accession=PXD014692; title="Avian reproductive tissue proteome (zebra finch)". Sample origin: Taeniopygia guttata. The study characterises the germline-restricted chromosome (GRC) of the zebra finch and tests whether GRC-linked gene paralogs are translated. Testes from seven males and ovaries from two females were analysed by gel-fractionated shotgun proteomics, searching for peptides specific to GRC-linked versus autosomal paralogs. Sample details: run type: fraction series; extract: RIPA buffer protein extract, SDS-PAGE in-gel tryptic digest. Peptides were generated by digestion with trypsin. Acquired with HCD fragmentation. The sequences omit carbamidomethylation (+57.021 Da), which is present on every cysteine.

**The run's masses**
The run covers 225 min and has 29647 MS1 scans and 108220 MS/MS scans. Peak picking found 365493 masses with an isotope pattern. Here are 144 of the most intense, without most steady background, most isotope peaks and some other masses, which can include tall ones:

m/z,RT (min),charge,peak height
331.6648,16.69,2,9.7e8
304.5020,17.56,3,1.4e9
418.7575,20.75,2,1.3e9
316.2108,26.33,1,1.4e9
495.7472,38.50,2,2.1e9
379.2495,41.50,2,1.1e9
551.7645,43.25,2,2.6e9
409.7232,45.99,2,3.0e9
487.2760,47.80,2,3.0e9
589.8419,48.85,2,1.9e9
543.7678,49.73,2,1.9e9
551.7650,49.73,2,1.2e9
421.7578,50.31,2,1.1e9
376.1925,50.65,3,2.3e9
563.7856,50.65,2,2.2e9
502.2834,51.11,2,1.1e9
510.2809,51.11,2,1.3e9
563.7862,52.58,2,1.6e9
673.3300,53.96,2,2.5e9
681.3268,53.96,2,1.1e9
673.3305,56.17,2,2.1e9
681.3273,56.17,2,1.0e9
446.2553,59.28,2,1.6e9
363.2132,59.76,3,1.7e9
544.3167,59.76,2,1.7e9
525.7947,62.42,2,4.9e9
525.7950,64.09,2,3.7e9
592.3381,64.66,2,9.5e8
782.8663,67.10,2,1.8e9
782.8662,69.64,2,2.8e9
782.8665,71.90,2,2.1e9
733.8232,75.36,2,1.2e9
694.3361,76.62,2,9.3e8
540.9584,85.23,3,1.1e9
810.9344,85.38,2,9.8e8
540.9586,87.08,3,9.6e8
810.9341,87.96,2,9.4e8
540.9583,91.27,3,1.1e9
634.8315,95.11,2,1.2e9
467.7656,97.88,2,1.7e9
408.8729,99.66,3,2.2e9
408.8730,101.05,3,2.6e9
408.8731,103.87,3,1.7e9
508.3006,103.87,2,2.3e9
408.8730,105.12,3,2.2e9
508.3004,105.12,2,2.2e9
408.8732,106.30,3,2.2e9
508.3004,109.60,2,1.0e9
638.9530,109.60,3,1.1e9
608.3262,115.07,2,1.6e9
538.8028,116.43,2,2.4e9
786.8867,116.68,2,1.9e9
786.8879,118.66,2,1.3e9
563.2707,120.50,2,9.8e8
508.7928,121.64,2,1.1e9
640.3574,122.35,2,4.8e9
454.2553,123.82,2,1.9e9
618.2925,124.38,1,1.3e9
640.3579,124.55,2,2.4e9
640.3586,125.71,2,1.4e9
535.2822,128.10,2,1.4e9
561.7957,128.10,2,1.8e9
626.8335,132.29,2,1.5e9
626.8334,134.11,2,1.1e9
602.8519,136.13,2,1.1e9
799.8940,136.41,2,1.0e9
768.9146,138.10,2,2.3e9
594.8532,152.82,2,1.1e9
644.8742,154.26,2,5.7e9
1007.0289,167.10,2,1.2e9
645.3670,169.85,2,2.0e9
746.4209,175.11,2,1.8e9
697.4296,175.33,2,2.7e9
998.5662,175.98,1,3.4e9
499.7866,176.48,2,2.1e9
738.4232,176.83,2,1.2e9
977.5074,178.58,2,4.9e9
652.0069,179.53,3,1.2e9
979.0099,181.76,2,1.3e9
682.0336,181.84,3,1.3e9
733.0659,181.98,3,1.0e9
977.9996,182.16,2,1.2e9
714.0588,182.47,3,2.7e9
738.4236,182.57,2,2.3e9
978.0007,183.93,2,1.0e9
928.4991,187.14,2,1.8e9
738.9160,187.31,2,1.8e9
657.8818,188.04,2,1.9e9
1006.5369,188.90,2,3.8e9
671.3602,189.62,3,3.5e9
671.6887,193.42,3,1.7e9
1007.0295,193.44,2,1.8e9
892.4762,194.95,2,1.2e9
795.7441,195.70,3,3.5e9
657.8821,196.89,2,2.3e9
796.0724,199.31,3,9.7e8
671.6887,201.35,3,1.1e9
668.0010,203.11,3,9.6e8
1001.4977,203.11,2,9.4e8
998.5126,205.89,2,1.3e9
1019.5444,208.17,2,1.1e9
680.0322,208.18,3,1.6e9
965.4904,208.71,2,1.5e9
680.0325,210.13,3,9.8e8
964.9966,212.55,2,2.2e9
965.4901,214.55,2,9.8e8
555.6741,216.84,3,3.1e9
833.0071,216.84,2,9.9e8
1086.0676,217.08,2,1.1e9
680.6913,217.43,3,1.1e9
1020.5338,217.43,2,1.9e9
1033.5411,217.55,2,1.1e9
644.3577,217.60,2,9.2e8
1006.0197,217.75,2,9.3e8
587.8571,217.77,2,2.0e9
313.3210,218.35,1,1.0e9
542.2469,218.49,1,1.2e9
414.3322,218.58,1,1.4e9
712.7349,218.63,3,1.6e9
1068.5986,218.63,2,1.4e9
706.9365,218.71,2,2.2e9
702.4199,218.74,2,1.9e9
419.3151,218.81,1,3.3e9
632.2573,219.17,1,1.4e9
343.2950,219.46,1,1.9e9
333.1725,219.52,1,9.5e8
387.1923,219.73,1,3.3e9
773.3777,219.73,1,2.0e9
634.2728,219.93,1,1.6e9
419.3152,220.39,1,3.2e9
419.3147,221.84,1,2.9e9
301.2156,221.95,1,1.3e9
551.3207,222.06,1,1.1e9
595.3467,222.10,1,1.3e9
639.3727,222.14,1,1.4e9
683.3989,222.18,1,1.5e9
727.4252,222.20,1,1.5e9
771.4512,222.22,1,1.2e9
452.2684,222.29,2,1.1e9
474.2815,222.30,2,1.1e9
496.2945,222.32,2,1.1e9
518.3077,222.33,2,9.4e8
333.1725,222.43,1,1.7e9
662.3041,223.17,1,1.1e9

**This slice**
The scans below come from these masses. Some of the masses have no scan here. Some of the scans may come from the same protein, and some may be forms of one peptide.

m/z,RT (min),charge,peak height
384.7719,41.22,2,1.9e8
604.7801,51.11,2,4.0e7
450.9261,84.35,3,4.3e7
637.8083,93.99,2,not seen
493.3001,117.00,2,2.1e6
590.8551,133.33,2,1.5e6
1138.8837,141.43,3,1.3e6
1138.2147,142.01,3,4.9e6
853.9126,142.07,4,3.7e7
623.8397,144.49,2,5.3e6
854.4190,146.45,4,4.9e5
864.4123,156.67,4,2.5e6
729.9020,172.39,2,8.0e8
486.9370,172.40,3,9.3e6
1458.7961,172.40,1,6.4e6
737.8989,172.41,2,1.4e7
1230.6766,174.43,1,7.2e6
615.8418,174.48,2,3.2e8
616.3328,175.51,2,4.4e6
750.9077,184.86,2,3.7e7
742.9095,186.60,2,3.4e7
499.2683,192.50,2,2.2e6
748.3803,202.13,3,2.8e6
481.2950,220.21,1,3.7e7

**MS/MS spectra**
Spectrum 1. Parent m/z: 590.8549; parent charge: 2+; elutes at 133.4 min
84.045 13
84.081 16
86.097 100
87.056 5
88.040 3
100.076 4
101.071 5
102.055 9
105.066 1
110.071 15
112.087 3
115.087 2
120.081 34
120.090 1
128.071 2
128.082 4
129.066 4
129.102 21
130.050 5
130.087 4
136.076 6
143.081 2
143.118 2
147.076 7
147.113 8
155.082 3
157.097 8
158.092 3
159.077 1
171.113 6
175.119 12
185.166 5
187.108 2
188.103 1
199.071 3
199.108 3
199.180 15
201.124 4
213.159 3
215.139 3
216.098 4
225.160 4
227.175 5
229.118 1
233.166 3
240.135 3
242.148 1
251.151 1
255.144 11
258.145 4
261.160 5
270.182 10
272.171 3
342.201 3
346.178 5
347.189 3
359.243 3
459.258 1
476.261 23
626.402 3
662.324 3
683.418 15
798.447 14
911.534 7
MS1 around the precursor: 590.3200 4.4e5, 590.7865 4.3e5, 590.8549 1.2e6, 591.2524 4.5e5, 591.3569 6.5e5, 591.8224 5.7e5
Best candidate: GVLLDGPGIALR
Conf.: 99%
Assignments: 86.097 imm. L/I, 88.040 imm. D, 112.087 imm. R-NH3, 129.102 a(2), 143.118 GI-CO internal, 155.082 GP internal, 157.097 b(2), 158.092 y(1)-NH3, 171.113 GI internal, 175.119 y(1), 185.166 VL-CO internal, 199.180 LL-CO internal, 201.124 LD-CO internal, 213.159 VL internal, 227.175 LL internal, 229.118 LD internal, 242.148 GIA internal, 270.182 b(3), 342.201 LLD internal, 359.243 y(3), 626.402 y(6), 683.418 y(7), 798.447 y(8), 911.534 y(9)

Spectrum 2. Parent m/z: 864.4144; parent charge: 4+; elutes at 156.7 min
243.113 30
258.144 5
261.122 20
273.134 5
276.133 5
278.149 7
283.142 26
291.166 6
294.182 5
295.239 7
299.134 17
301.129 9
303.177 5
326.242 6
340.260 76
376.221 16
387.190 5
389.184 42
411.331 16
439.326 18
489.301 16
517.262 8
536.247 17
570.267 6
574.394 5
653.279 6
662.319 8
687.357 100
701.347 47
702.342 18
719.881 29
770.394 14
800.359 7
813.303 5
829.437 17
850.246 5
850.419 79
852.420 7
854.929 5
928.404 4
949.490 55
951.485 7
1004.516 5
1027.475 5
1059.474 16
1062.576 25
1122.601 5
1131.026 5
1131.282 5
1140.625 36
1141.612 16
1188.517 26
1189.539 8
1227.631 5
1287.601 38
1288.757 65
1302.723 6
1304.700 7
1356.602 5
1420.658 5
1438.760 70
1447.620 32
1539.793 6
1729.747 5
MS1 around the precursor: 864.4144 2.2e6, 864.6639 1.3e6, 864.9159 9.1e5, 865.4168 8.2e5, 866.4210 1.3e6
Best candidate: (ac)-AFQFVETHGEVCPANWTPNSPTIKPSPEGSK
Conf.: 75%
Assignments: 243.113 b(2)-H2O, 261.122 b(2), 273.134 NW-CO internal, 276.133 FQ internal, 283.142 PAN internal, 291.166 y(3), 299.134 PNS internal, 301.129 NW internal, 389.184 b(3), 517.262 y(5), 536.247 b(4), 570.267 PANWT internal, 701.347 y(7), 719.881 y(14)²⁺, 770.394 y(15)²⁺, 829.437 y(8), 854.929 y(16)-NH3²⁺, 1004.516 y(19)²⁺, 1059.474 b(9), 1122.601 y(11)-H2O, 1140.625 y(11), 1188.517 b(10), 1287.601 b(11), 1438.760 y(14), 1447.620 b(12), 1539.793 y(15), 1729.747 b(15)

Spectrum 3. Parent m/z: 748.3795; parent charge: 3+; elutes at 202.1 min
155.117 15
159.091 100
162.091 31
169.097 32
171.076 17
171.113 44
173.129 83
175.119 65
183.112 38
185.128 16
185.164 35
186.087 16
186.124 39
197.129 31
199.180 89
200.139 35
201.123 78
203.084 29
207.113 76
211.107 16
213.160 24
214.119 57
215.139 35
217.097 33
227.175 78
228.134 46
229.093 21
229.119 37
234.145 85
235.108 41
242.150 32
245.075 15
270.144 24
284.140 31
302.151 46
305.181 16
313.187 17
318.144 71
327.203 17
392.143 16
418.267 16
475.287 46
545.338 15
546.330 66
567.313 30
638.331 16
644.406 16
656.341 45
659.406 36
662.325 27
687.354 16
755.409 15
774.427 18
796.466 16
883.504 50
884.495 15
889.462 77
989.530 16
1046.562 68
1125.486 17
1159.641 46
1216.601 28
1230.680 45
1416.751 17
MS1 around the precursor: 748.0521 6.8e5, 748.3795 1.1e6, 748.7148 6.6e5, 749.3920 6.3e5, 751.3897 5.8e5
Best candidate: FSTVEDFWALYSHIQLASK with an M+1 precursor
Conf.: 99%
Assignments: 159.091 imm. W, 201.123 y(4)-NH3²⁺, 207.113 a(2), 217.097 b(2)-H2O, 234.145 y(2), 235.108 b(2), 305.181 y(3), 313.187 QLA internal, 318.144 b(3)-H2O, 392.143 EDF internal, 418.267 y(4), 546.330 y(5), 659.406 y(6), 796.466 y(7), 883.504 y(8), 1046.562 y(9), 1159.641 y(10), 1230.680 y(11), 1416.751 y(12)

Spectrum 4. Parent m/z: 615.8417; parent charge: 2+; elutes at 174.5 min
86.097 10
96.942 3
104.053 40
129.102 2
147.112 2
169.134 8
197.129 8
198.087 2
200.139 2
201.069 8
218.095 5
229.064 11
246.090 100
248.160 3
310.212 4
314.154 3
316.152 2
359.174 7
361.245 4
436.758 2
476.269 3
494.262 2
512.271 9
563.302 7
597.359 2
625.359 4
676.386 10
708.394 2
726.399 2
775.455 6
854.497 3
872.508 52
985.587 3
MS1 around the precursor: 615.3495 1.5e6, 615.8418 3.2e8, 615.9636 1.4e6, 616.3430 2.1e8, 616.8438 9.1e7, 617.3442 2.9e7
Best candidate: MNIPVLSDLTK
Conf.: 99%
Assignments: 86.097 imm. L/I, 104.053 imm. M, 129.102 y(1)-H2O, 147.112 y(1), 169.134 PV-CO internal, 197.129 PV internal, 218.095 a(2), 229.064 b(2)-NH3, 246.090 b(2), 248.160 y(2), 310.212 IPV internal, 316.152 LSD internal, 359.174 b(3), 361.245 y(3), 436.758 y(8)²⁺, 476.269 y(4), 512.271 PVLSD internal, 563.302 y(5), 676.386 y(6), 775.455 y(7), 854.497 y(8)-H2O, 872.508 y(8), 985.587 y(9)

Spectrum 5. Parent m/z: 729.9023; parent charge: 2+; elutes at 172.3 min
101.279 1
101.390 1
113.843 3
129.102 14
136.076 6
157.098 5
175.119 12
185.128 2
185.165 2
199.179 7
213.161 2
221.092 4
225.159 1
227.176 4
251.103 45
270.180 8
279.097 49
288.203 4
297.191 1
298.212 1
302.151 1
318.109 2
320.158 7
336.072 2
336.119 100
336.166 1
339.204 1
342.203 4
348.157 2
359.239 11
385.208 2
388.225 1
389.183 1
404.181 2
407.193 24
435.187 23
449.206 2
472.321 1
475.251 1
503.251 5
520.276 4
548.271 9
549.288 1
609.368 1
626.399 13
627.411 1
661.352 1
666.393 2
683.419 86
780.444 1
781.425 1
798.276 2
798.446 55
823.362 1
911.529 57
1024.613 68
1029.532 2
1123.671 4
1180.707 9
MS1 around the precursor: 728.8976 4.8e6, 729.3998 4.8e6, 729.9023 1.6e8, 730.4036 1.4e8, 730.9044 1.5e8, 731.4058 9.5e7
Compared with scan 1, the neutral mass is about 278.09 Da heavier. Recurring here: scan 1's y(1), y(3), y(6), y(7), y(8) and y(9). Moved by the same mass: scan 1's b(2) to 435.187 (b(4) here), b(3) to 548.271 (b(5) here).
Best candidate: DYGVLLDGPGIALR
Conf.: 99%
Assignments: 129.102 GV-CO internal, 136.076 imm. Y, 157.098 GV internal, 175.119 y(1), 185.128 IA internal, 185.165 VL-CO internal, 199.179 LL-CO internal, 213.161 VL internal, 221.092 YG internal, 227.176 LL internal, 251.103 a(2), 270.180 GVL internal, 279.097 b(2), 288.203 y(2), 298.212 IAL internal, 318.109 b(3)-H2O, 320.158 YGV internal, 336.119 b(3), 339.204 PGIA internal, 342.203 LLD internal, 359.239 y(3), 407.193 a(4), 435.187 b(4), 472.321 y(4), 520.276 a(5), 548.271 b(5), 609.368 y(6)-NH3, 626.399 y(6), 661.352 b(6), 666.393 y(7)-NH3, 683.419 y(7), 781.425 y(8)-NH3, 798.446 y(8), 911.529 y(9), 1024.613 y(10), 1180.707 y(12)

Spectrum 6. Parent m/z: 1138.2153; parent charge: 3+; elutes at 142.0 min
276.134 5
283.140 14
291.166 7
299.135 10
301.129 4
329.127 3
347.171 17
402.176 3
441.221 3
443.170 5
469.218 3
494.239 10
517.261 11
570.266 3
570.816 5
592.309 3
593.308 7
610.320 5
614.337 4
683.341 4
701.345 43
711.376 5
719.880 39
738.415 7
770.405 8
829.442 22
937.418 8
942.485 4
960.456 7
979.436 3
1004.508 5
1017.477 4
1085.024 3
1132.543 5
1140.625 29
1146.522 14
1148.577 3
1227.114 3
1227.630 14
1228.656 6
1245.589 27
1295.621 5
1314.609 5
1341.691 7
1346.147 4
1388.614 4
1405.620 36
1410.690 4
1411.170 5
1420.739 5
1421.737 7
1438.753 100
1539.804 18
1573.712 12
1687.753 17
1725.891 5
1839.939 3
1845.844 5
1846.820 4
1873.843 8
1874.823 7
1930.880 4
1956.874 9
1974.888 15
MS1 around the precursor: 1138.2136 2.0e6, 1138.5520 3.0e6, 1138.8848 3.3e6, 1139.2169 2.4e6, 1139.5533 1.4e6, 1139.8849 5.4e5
Best candidate: AFQFVETHGEVCPANWTPNSPTIKPSPEGSK
Conf.: 99%
Assignments: 276.134 FQ internal, 283.140 PAN internal, 291.166 y(3), 299.135 PNS internal, 301.129 NW internal, 329.127 CPA internal, 347.171 b(3), 402.176 NWT internal, 443.170 CPAN internal, 469.218 PANW internal, 494.239 b(4), 517.261 y(5), 570.266 PANWT internal, 570.816 y(11)²⁺, 593.308 b(5), 610.320 PNSPTI internal, 614.337 y(12)²⁺, 683.341 y(7)-H2O, 701.345 y(7), 719.880 y(14)²⁺, 770.405 y(15)²⁺, 829.442 y(8), 937.418 b(16)²⁺, 960.456 b(8), 979.436 b(17)-NH3²⁺, 1004.508 y(19)²⁺, 1017.477 b(9), 1132.543 precursor-NH3³⁺, 1140.625 y(11), 1146.522 b(10), 1245.589 b(11), 1295.621 y(24)²⁺, 1341.691 y(13), 1346.147 y(25)²⁺, 1405.620 b(12), 1420.739 y(14)-H2O, 1421.737 y(14)-NH3, 1438.753 y(14), 1539.804 y(15), 1573.712 b(14), 1687.753 b(15), 1725.891 y(16), 1845.844 a(16), 1873.843 b(16), 1956.874 b(17)-H2O, 1974.888 b(17)

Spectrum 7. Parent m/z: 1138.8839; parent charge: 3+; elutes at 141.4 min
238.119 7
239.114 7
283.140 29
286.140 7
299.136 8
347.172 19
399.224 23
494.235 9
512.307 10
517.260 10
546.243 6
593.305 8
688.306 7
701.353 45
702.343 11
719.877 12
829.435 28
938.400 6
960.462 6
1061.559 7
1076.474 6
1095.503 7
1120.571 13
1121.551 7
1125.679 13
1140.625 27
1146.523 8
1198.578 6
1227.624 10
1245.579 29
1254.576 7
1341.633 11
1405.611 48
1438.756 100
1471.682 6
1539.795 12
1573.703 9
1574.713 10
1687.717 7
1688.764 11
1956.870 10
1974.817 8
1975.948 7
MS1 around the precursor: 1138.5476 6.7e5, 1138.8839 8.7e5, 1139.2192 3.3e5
Best candidate: AFQFVETHGEVCPANWTPNSPTIKPSPEGSK with an M+2 precursor
Conf.: 98%
Assignments: 239.114 TH internal, 283.140 PAN internal, 286.140 GEV internal, 299.136 PNS internal, 347.172 b(3), 399.224 SPTI internal, 494.235 b(4), 517.260 y(5), 593.305 b(5), 701.353 y(7), 719.877 y(14)²⁺, 829.435 y(8), 960.462 b(8), 1140.625 y(11), 1146.523 b(10), 1198.578 y(22)²⁺, 1245.579 b(11), 1405.611 b(12), 1438.756 y(14), 1539.795 y(15), 1573.703 b(14), 1574.713 b(14) 13C, 1956.870 b(17)-H2O

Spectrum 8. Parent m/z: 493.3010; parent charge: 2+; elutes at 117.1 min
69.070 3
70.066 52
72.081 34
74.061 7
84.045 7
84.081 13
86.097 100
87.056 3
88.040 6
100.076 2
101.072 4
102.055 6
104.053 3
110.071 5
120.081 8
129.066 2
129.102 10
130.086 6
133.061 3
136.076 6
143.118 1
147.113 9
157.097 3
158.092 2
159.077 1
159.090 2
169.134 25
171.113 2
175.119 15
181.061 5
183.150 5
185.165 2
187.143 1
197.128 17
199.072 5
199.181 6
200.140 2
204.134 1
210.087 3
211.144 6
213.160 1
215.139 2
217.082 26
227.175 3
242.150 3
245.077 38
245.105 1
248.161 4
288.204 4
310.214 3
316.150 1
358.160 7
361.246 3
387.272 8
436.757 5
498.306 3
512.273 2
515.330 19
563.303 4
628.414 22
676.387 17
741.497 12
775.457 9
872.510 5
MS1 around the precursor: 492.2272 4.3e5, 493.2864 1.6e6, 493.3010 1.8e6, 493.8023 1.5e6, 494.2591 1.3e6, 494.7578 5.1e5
Compared with scan 4, this peptide measures about 245.08 Da lighter. Recurring here: that scan's y(1), y(2), y(3), y(5), y(6), y(7), y(8) and y(8)²⁺.
Best candidate: IPVLSDLTK
Conf.: 99%
Assignments: 70.066 imm. P, 72.081 imm. V, 74.061 imm. T, 84.081 imm. K-NH3, 86.097 imm. L/I, 88.040 imm. D, 129.102 y(1)-H2O, 130.086 y(1)-NH3, 147.113 y(1), 169.134 PV-CO internal, 183.150 a(2), 185.165 VL-CO internal, 187.143 LT-CO internal, 197.128 PV internal, 211.144 b(2), 213.160 VL internal, 215.139 LT internal, 248.161 y(2), 310.214 b(3), 316.150 LSD internal, 361.246 y(3), 436.757 y(8)²⁺, 512.273 PVLSD internal, 563.303 y(5), 676.387 y(6), 775.457 y(7), 872.510 y(8)

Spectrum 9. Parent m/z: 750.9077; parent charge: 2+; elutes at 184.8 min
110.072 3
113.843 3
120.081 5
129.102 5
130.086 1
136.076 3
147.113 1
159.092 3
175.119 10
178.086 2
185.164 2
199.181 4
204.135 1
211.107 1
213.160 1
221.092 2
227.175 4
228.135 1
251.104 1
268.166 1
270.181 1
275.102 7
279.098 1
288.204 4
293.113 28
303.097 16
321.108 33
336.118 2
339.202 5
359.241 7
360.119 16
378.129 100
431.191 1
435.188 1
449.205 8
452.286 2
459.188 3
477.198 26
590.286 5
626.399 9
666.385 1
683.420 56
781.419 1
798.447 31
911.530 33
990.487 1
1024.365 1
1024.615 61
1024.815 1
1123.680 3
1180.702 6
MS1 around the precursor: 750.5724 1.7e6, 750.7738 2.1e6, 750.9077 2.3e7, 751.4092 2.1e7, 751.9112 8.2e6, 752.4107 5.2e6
Relative to scan 5, the neutral mass is about 42.01 Da heavier. The peaks in common include that scan's y(2), y(3), y(6), y(7), y(8), y(9), y(10) and y(12). Shifted by that mass: scan 5's b(2) to 321.108, b(3) to 378.129, b(4) to 477.198, b(5) to 590.286.
Best candidate: (ac)-DYGVLLDGPGIALR
Conf.: 80%
Assignments: 136.076 imm. Y, 175.119 y(1), 185.164 VL-CO internal, 199.181 LL-CO internal, 213.160 VL internal, 221.092 YG internal, 227.175 LL internal, 268.166 PGI internal, 270.181 GVL internal, 288.204 y(2), 293.113 a(2), 303.097 b(2)-H2O, 321.108 b(2), 339.202 PGIA internal, 359.241 y(3), 360.119 b(3)-H2O, 378.129 b(3), 449.205 a(4), 452.286 PGIAL internal, 459.188 b(4)-H2O, 477.198 b(4), 590.286 b(5), 626.399 y(6), 683.420 y(7), 781.419 y(8)-NH3, 798.447 y(8), 911.530 y(9), 1024.615 y(10), 1123.680 y(11), 1180.702 y(12)

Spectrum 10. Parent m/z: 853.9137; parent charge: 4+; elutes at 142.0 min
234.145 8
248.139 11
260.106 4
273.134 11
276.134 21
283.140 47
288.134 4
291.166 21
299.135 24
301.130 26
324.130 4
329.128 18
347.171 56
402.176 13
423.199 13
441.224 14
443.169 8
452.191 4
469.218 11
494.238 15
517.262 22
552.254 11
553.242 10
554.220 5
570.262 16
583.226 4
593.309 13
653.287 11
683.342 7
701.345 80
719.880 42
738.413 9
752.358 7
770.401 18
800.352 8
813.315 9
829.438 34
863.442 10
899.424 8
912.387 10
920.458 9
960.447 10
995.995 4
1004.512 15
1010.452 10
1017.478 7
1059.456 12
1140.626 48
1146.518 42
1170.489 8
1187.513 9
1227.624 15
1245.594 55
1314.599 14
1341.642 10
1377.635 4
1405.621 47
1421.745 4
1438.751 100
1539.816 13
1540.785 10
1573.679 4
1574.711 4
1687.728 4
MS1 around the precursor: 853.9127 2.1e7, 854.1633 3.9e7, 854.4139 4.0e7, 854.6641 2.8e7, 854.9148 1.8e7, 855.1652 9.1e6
Same neutral mass as scan 6, in a different charge state and at about the same time. Recurring here: that scan's y(7), y(8), y(11), y(14), y(14)²⁺, y(15), y(15)²⁺ and y(19)²⁺.
Best candidate: AFQFVETHGEVCPANWTPNSPTIKPSPEGSK
Conf.: 99%
Assignments: 234.145 y(2), 248.139 FQ-CO internal, 260.106 VC internal, 273.134 NW-CO internal, 276.134 FQ internal, 283.140 PAN internal, 288.134 WT internal, 291.166 y(3), 299.135 PNS internal, 301.130 NW internal, 324.130 HGE internal, 329.128 CPA internal, 347.171 b(3), 402.176 NWT internal, 423.199 FQF internal, 443.169 CPAN internal, 469.218 PANW internal, 494.238 b(4), 517.262 y(5), 593.309 b(5), 683.342 y(7)-H2O, 701.345 y(7), 719.880 y(14)²⁺, 770.401 y(15)²⁺, 829.438 y(8), 863.442 y(16)²⁺, 920.458 y(17)²⁺, 960.447 b(8), 995.995 y(19)-NH3²⁺, 1004.512 y(19)²⁺, 1017.478 b(9), 1140.626 y(11), 1146.518 b(10), 1245.594 b(11), 1405.621 b(12), 1438.751 y(14), 1539.816 y(15), 1687.728 b(15)

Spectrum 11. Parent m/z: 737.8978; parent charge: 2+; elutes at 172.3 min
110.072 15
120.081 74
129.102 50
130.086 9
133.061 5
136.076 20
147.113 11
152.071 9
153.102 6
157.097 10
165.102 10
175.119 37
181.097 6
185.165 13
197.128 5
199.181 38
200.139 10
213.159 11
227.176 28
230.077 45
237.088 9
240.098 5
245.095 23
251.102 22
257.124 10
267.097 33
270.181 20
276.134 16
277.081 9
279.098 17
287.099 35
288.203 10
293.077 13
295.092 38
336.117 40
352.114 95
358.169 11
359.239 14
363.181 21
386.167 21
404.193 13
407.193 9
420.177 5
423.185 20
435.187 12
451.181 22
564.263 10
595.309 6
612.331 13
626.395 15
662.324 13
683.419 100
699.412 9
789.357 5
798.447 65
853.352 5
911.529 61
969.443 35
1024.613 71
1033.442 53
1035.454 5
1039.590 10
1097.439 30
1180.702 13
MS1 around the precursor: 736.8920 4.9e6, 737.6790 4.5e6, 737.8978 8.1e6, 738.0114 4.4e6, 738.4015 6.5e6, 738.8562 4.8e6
Best candidate: no reliable match

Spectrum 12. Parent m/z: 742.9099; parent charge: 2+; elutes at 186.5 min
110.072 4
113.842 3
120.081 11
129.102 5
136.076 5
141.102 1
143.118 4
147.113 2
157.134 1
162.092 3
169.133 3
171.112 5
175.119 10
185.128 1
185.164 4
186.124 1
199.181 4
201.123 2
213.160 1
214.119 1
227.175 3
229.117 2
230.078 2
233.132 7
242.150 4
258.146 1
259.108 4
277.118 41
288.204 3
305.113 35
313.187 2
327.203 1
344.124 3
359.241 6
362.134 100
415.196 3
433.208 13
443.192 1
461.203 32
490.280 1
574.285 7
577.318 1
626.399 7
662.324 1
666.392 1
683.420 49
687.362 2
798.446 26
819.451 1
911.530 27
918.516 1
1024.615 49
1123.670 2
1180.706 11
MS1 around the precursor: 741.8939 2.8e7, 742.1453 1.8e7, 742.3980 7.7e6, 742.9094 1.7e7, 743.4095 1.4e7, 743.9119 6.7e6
Compared with scan 5, this peptide measures about 26.02 Da heavier. Recurring here: that scan's y(2), y(3), y(6), y(7), y(8), y(9), y(10) and y(12). Shifted by that mass: that scan's b(2) to 305.113, b(3) to 362.134, b(4) to 461.203, b(5) to 574.285.
Best candidate: (+26)-DYGVLLDGPGIALR
Conf.: 85%
Assignments: 136.076 imm. Y, 143.118 GI-CO internal, 157.134 IA-CO internal, 171.112 GI internal, 175.119 y(1), 185.128 IA internal, 185.164 VL-CO internal, 199.181 LL-CO internal, 201.123 LD-CO internal, 213.160 VL internal, 227.175 LL internal, 229.117 LD internal, 242.150 GIA internal, 277.118 a(2), 288.204 y(2), 305.113 b(2), 344.124 b(3)-H2O, 359.241 y(3), 362.134 b(3), 433.208 a(4), 443.192 b(4)-H2O, 461.203 b(4), 574.285 b(5), 626.399 y(6), 666.392 y(7)-NH3, 683.420 y(7), 798.446 y(8), 911.530 y(9), 1024.615 y(10), 1180.706 y(12)

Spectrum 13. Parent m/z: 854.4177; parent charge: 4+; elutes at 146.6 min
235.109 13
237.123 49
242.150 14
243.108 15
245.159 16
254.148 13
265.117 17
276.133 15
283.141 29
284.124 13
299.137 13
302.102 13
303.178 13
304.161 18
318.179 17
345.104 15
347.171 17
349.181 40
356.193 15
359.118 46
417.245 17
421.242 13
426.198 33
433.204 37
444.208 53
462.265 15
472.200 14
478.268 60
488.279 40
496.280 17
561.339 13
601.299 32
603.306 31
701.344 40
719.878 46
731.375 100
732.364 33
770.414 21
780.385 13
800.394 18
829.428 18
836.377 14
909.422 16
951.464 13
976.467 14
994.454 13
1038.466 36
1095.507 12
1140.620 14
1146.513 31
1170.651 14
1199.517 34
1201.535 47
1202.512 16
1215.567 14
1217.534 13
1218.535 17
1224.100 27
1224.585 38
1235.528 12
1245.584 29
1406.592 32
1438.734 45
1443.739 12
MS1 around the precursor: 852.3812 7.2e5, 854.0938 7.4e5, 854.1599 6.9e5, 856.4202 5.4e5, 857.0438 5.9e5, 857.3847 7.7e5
Best candidate: AFQFVETHGEVCPANWTPNSPTIKPSPEGSK with an M+2 precursor
Conf.: 85%
Assignments: 347.171 b(3), 701.344 y(7), 719.878 y(14)²⁺, 829.428 y(8), 1140.620 y(11), 1146.513 b(10), 1245.584 b(11), 1438.734 y(14)

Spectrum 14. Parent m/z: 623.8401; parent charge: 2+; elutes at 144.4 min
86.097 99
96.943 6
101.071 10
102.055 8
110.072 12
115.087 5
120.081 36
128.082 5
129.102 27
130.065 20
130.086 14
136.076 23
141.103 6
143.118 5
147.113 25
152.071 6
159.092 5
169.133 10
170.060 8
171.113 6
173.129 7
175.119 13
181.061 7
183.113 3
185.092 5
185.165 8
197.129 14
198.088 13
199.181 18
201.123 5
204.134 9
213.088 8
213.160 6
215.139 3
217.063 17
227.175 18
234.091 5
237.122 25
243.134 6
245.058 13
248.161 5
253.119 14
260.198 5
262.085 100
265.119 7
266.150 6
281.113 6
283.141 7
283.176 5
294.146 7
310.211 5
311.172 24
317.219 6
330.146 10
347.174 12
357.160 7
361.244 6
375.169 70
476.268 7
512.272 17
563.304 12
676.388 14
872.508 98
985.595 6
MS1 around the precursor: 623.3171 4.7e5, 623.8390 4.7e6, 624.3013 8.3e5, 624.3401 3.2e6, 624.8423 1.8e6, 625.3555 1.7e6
Compared with scan 4, this peptide measures about 16.00 Da heavier. Shared peaks include that scan's y(1), y(2), y(3), y(4), y(5), y(6), y(8) and y(9). Moved by the same mass: that scan's b(2) to 262.085, b(3) to 375.169.
Best candidate: M(ox)NIPVLSDLTK
Conf.: 99%
Assignments: 86.097 imm. L/I, 129.102 y(1)-H2O, 130.086 y(1)-NH3, 147.113 y(1), 169.133 PV-CO internal, 173.129 LS-CO internal, 183.113 LS-H2O internal, 185.165 VL-CO internal, 197.129 PV internal, 198.088 b(2)-CH4SO, 201.123 LS internal, 213.160 VL internal, 215.139 LT internal, 234.091 a(2), 245.058 b(2)-NH3, 248.161 y(2), 262.085 b(2), 310.211 IPV internal, 311.172 b(3)-CH4SO, 347.174 a(3), 357.160 b(3)-H2O, 361.244 y(3), 375.169 b(3), 476.268 y(4), 512.272 PVLSD internal, 563.304 y(5), 676.388 y(6), 872.508 y(8), 985.595 y(9)

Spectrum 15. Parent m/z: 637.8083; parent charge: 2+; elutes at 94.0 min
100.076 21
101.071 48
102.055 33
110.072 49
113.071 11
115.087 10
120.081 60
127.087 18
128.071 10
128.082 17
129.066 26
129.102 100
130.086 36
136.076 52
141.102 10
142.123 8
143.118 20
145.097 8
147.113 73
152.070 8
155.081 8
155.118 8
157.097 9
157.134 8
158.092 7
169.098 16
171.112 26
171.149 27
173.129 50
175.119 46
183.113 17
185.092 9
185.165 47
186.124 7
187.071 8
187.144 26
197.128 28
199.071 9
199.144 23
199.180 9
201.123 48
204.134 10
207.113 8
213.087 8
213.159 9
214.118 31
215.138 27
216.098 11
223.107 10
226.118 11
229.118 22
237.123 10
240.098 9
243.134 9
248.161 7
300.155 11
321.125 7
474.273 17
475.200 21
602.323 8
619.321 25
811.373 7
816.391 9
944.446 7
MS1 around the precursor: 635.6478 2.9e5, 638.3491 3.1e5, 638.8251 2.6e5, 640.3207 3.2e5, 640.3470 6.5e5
Best candidate: none found

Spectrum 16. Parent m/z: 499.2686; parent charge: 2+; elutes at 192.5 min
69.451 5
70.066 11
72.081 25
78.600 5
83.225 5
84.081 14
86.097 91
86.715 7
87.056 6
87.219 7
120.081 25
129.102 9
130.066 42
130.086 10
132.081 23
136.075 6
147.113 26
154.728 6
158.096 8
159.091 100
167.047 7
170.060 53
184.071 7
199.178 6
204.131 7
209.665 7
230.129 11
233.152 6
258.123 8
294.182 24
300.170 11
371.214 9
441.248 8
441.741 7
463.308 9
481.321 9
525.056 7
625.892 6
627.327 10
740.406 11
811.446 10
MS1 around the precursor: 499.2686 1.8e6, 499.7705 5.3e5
Best candidate: WALWFFK
Conf.: 99%
Assignments: 84.081 imm. K-NH3, 86.097 imm. L/I, 120.081 imm. F, 129.102 y(1)-H2O, 130.086 y(1)-NH3, 147.113 y(1), 159.091 imm. W, 230.129 a(2), 258.123 b(2), 294.182 y(2), 300.170 LW internal, 441.248 y(3), 627.327 y(4), 740.406 y(5), 811.446 y(6)

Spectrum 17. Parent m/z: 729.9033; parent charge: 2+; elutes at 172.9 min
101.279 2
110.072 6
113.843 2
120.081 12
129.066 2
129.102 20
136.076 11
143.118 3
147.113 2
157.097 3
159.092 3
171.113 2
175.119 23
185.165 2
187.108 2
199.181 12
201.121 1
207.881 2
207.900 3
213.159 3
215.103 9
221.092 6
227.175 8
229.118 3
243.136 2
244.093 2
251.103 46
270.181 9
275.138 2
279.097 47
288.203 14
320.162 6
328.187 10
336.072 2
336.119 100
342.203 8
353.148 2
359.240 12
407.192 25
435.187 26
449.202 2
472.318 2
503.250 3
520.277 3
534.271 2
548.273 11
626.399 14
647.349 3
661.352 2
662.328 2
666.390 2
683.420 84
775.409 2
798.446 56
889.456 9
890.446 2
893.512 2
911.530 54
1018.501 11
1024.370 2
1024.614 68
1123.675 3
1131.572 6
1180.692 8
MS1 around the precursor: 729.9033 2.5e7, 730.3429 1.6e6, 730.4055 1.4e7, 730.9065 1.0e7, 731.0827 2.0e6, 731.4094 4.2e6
Same precursor as scan 5. Recurring here: that scan's y(1), y(2), y(3), y(6), y(7), y(8), y(9) and y(10).
Best candidate: DYGVLLDGPGIALR
Conf.: 99%
Assignments: 129.102 GV-CO internal, 136.076 imm. Y, 143.118 GI-CO internal, 157.097 GV internal, 171.113 GI internal, 175.119 y(1), 185.165 VL-CO internal, 199.181 LL-CO internal, 201.121 LD-CO internal, 213.159 VL internal, 221.092 YG internal, 227.175 LL internal, 229.118 LD internal, 251.103 a(2), 270.181 GVL internal, 279.097 b(2), 288.203 y(2), 320.162 YGV internal, 336.119 b(3), 342.203 LLD internal, 359.240 y(3), 407.192 a(4), 435.187 b(4), 520.277 a(5), 548.273 b(5), 626.399 y(6), 661.352 b(6), 666.390 y(7)-NH3, 683.420 y(7), 798.446 y(8), 893.512 y(9)-H2O, 911.530 y(9), 1024.614 y(10), 1123.675 y(11)

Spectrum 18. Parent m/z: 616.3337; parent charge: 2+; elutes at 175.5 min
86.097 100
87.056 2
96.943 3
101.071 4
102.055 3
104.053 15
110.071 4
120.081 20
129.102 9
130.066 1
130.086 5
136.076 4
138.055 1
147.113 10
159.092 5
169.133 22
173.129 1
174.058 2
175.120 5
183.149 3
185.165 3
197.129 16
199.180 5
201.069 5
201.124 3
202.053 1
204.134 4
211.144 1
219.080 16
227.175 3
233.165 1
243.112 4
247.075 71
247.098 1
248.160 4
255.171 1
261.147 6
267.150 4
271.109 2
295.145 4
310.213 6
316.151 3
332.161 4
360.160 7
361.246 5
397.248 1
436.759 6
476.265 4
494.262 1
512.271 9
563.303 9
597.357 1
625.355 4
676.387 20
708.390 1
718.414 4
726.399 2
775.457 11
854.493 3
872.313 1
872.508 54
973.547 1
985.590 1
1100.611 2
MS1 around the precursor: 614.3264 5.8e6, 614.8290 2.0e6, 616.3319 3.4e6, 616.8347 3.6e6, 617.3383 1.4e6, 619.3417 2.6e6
Compared with scan 4, this peptide measures about 0.98 Da heavier. Shared peaks include that scan's y(2), y(3), y(5), y(6), y(7), y(8), y(8)²⁺ and y(9). Shifted by that mass: that scan's b(2) to 247.075, b(3) to 360.160.
Best candidate: MN(deam)IPVLSDLTK
Conf.: 99%
Assignments: 86.097 imm. L/I, 104.053 imm. M, 129.102 y(1)-H2O, 130.086 y(1)-NH3, 147.113 y(1), 169.133 PV-CO internal, 173.129 LS-CO internal, 183.149 IP-CO internal, 197.129 PV internal, 201.124 LS internal, 211.144 IP internal, 219.080 a(2), 247.075 b(2), 248.160 y(2), 310.213 IPV internal, 316.151 LSD internal, 332.161 a(3), 360.160 b(3), 361.246 y(3), 436.759 y(8)²⁺, 512.271 PVLSD internal, 563.303 y(5), 625.355 PVLSDL internal, 676.387 y(6), 775.457 y(7), 854.493 y(8)-H2O, 872.508 y(8), 985.590 y(9), 1100.611 y(10)

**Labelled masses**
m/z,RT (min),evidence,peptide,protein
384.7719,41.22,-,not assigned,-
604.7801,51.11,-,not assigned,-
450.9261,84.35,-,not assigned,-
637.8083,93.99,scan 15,not assigned,-
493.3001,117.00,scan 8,IPVLSDLTK,SFXN4
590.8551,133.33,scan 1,GVLLDGPGIALR,SFXN4
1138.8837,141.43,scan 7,AFQFVETHGEVCPANWTPNSPTIKPSPEGSK with an M+2 precursor,SFXN4
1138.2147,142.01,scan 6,AFQFVETHGEVCPANWTPNSPTIKPSPEGSK,SFXN4
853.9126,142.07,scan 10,AFQFVETHGEVCPANWTPNSPTIKPSPEGSK,SFXN4
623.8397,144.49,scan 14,M(ox)NIPVLSDLTK,SFXN4
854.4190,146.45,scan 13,AFQFVETHGEVCPANWTPNSPTIKPSPEGSK with an M+2 precursor,SFXN4
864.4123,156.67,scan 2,(ac)-AFQFVETHGEVCPANWTPNSPTIKPSPEGSK (uncertain),"SFXN4, if the peptide is right"
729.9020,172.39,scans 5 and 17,DYGVLLDGPGIALR,SFXN4
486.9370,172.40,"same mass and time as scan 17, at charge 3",DYGVLLDGPGIALR,SFXN4
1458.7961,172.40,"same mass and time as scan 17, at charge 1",DYGVLLDGPGIALR,SFXN4
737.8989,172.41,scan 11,not assigned,-
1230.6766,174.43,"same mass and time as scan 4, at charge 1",MNIPVLSDLTK,SFXN4
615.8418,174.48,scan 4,MNIPVLSDLTK,SFXN4
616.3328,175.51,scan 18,MN(deam)IPVLSDLTK,SFXN4
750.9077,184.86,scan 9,(ac)-DYGVLLDGPGIALR (uncertain),"SFXN4, if the peptide is right"
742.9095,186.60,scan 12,(+26)-DYGVLLDGPGIALR,SFXN4
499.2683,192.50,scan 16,WALWFFK,EIF4E1B
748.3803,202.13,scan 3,FSTVEDFWALYSHIQLASK with an M+1 precursor,EIF4E1B
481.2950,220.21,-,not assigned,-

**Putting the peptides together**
- Scans 1, 4, 5, 6, 7, 8, 10, 12, 13, 14, 17 and 18: 5 peptides of Thioredoxin-dependent peroxide reductase, mitochondrial (SFXN4, H0ZLJ2). These scans cover residues 137-147, 152-165 and 199-229 of its 237 residues. Scans 2 and 9 may belong here too.
- Scans 3 and 16: 2 peptides of Eukaryotic translation initiation factor 4E family member 1B (EIF4E1B, A0A674H9T1). These scans cover residues 83-89 and 106-124 of its 257 residues.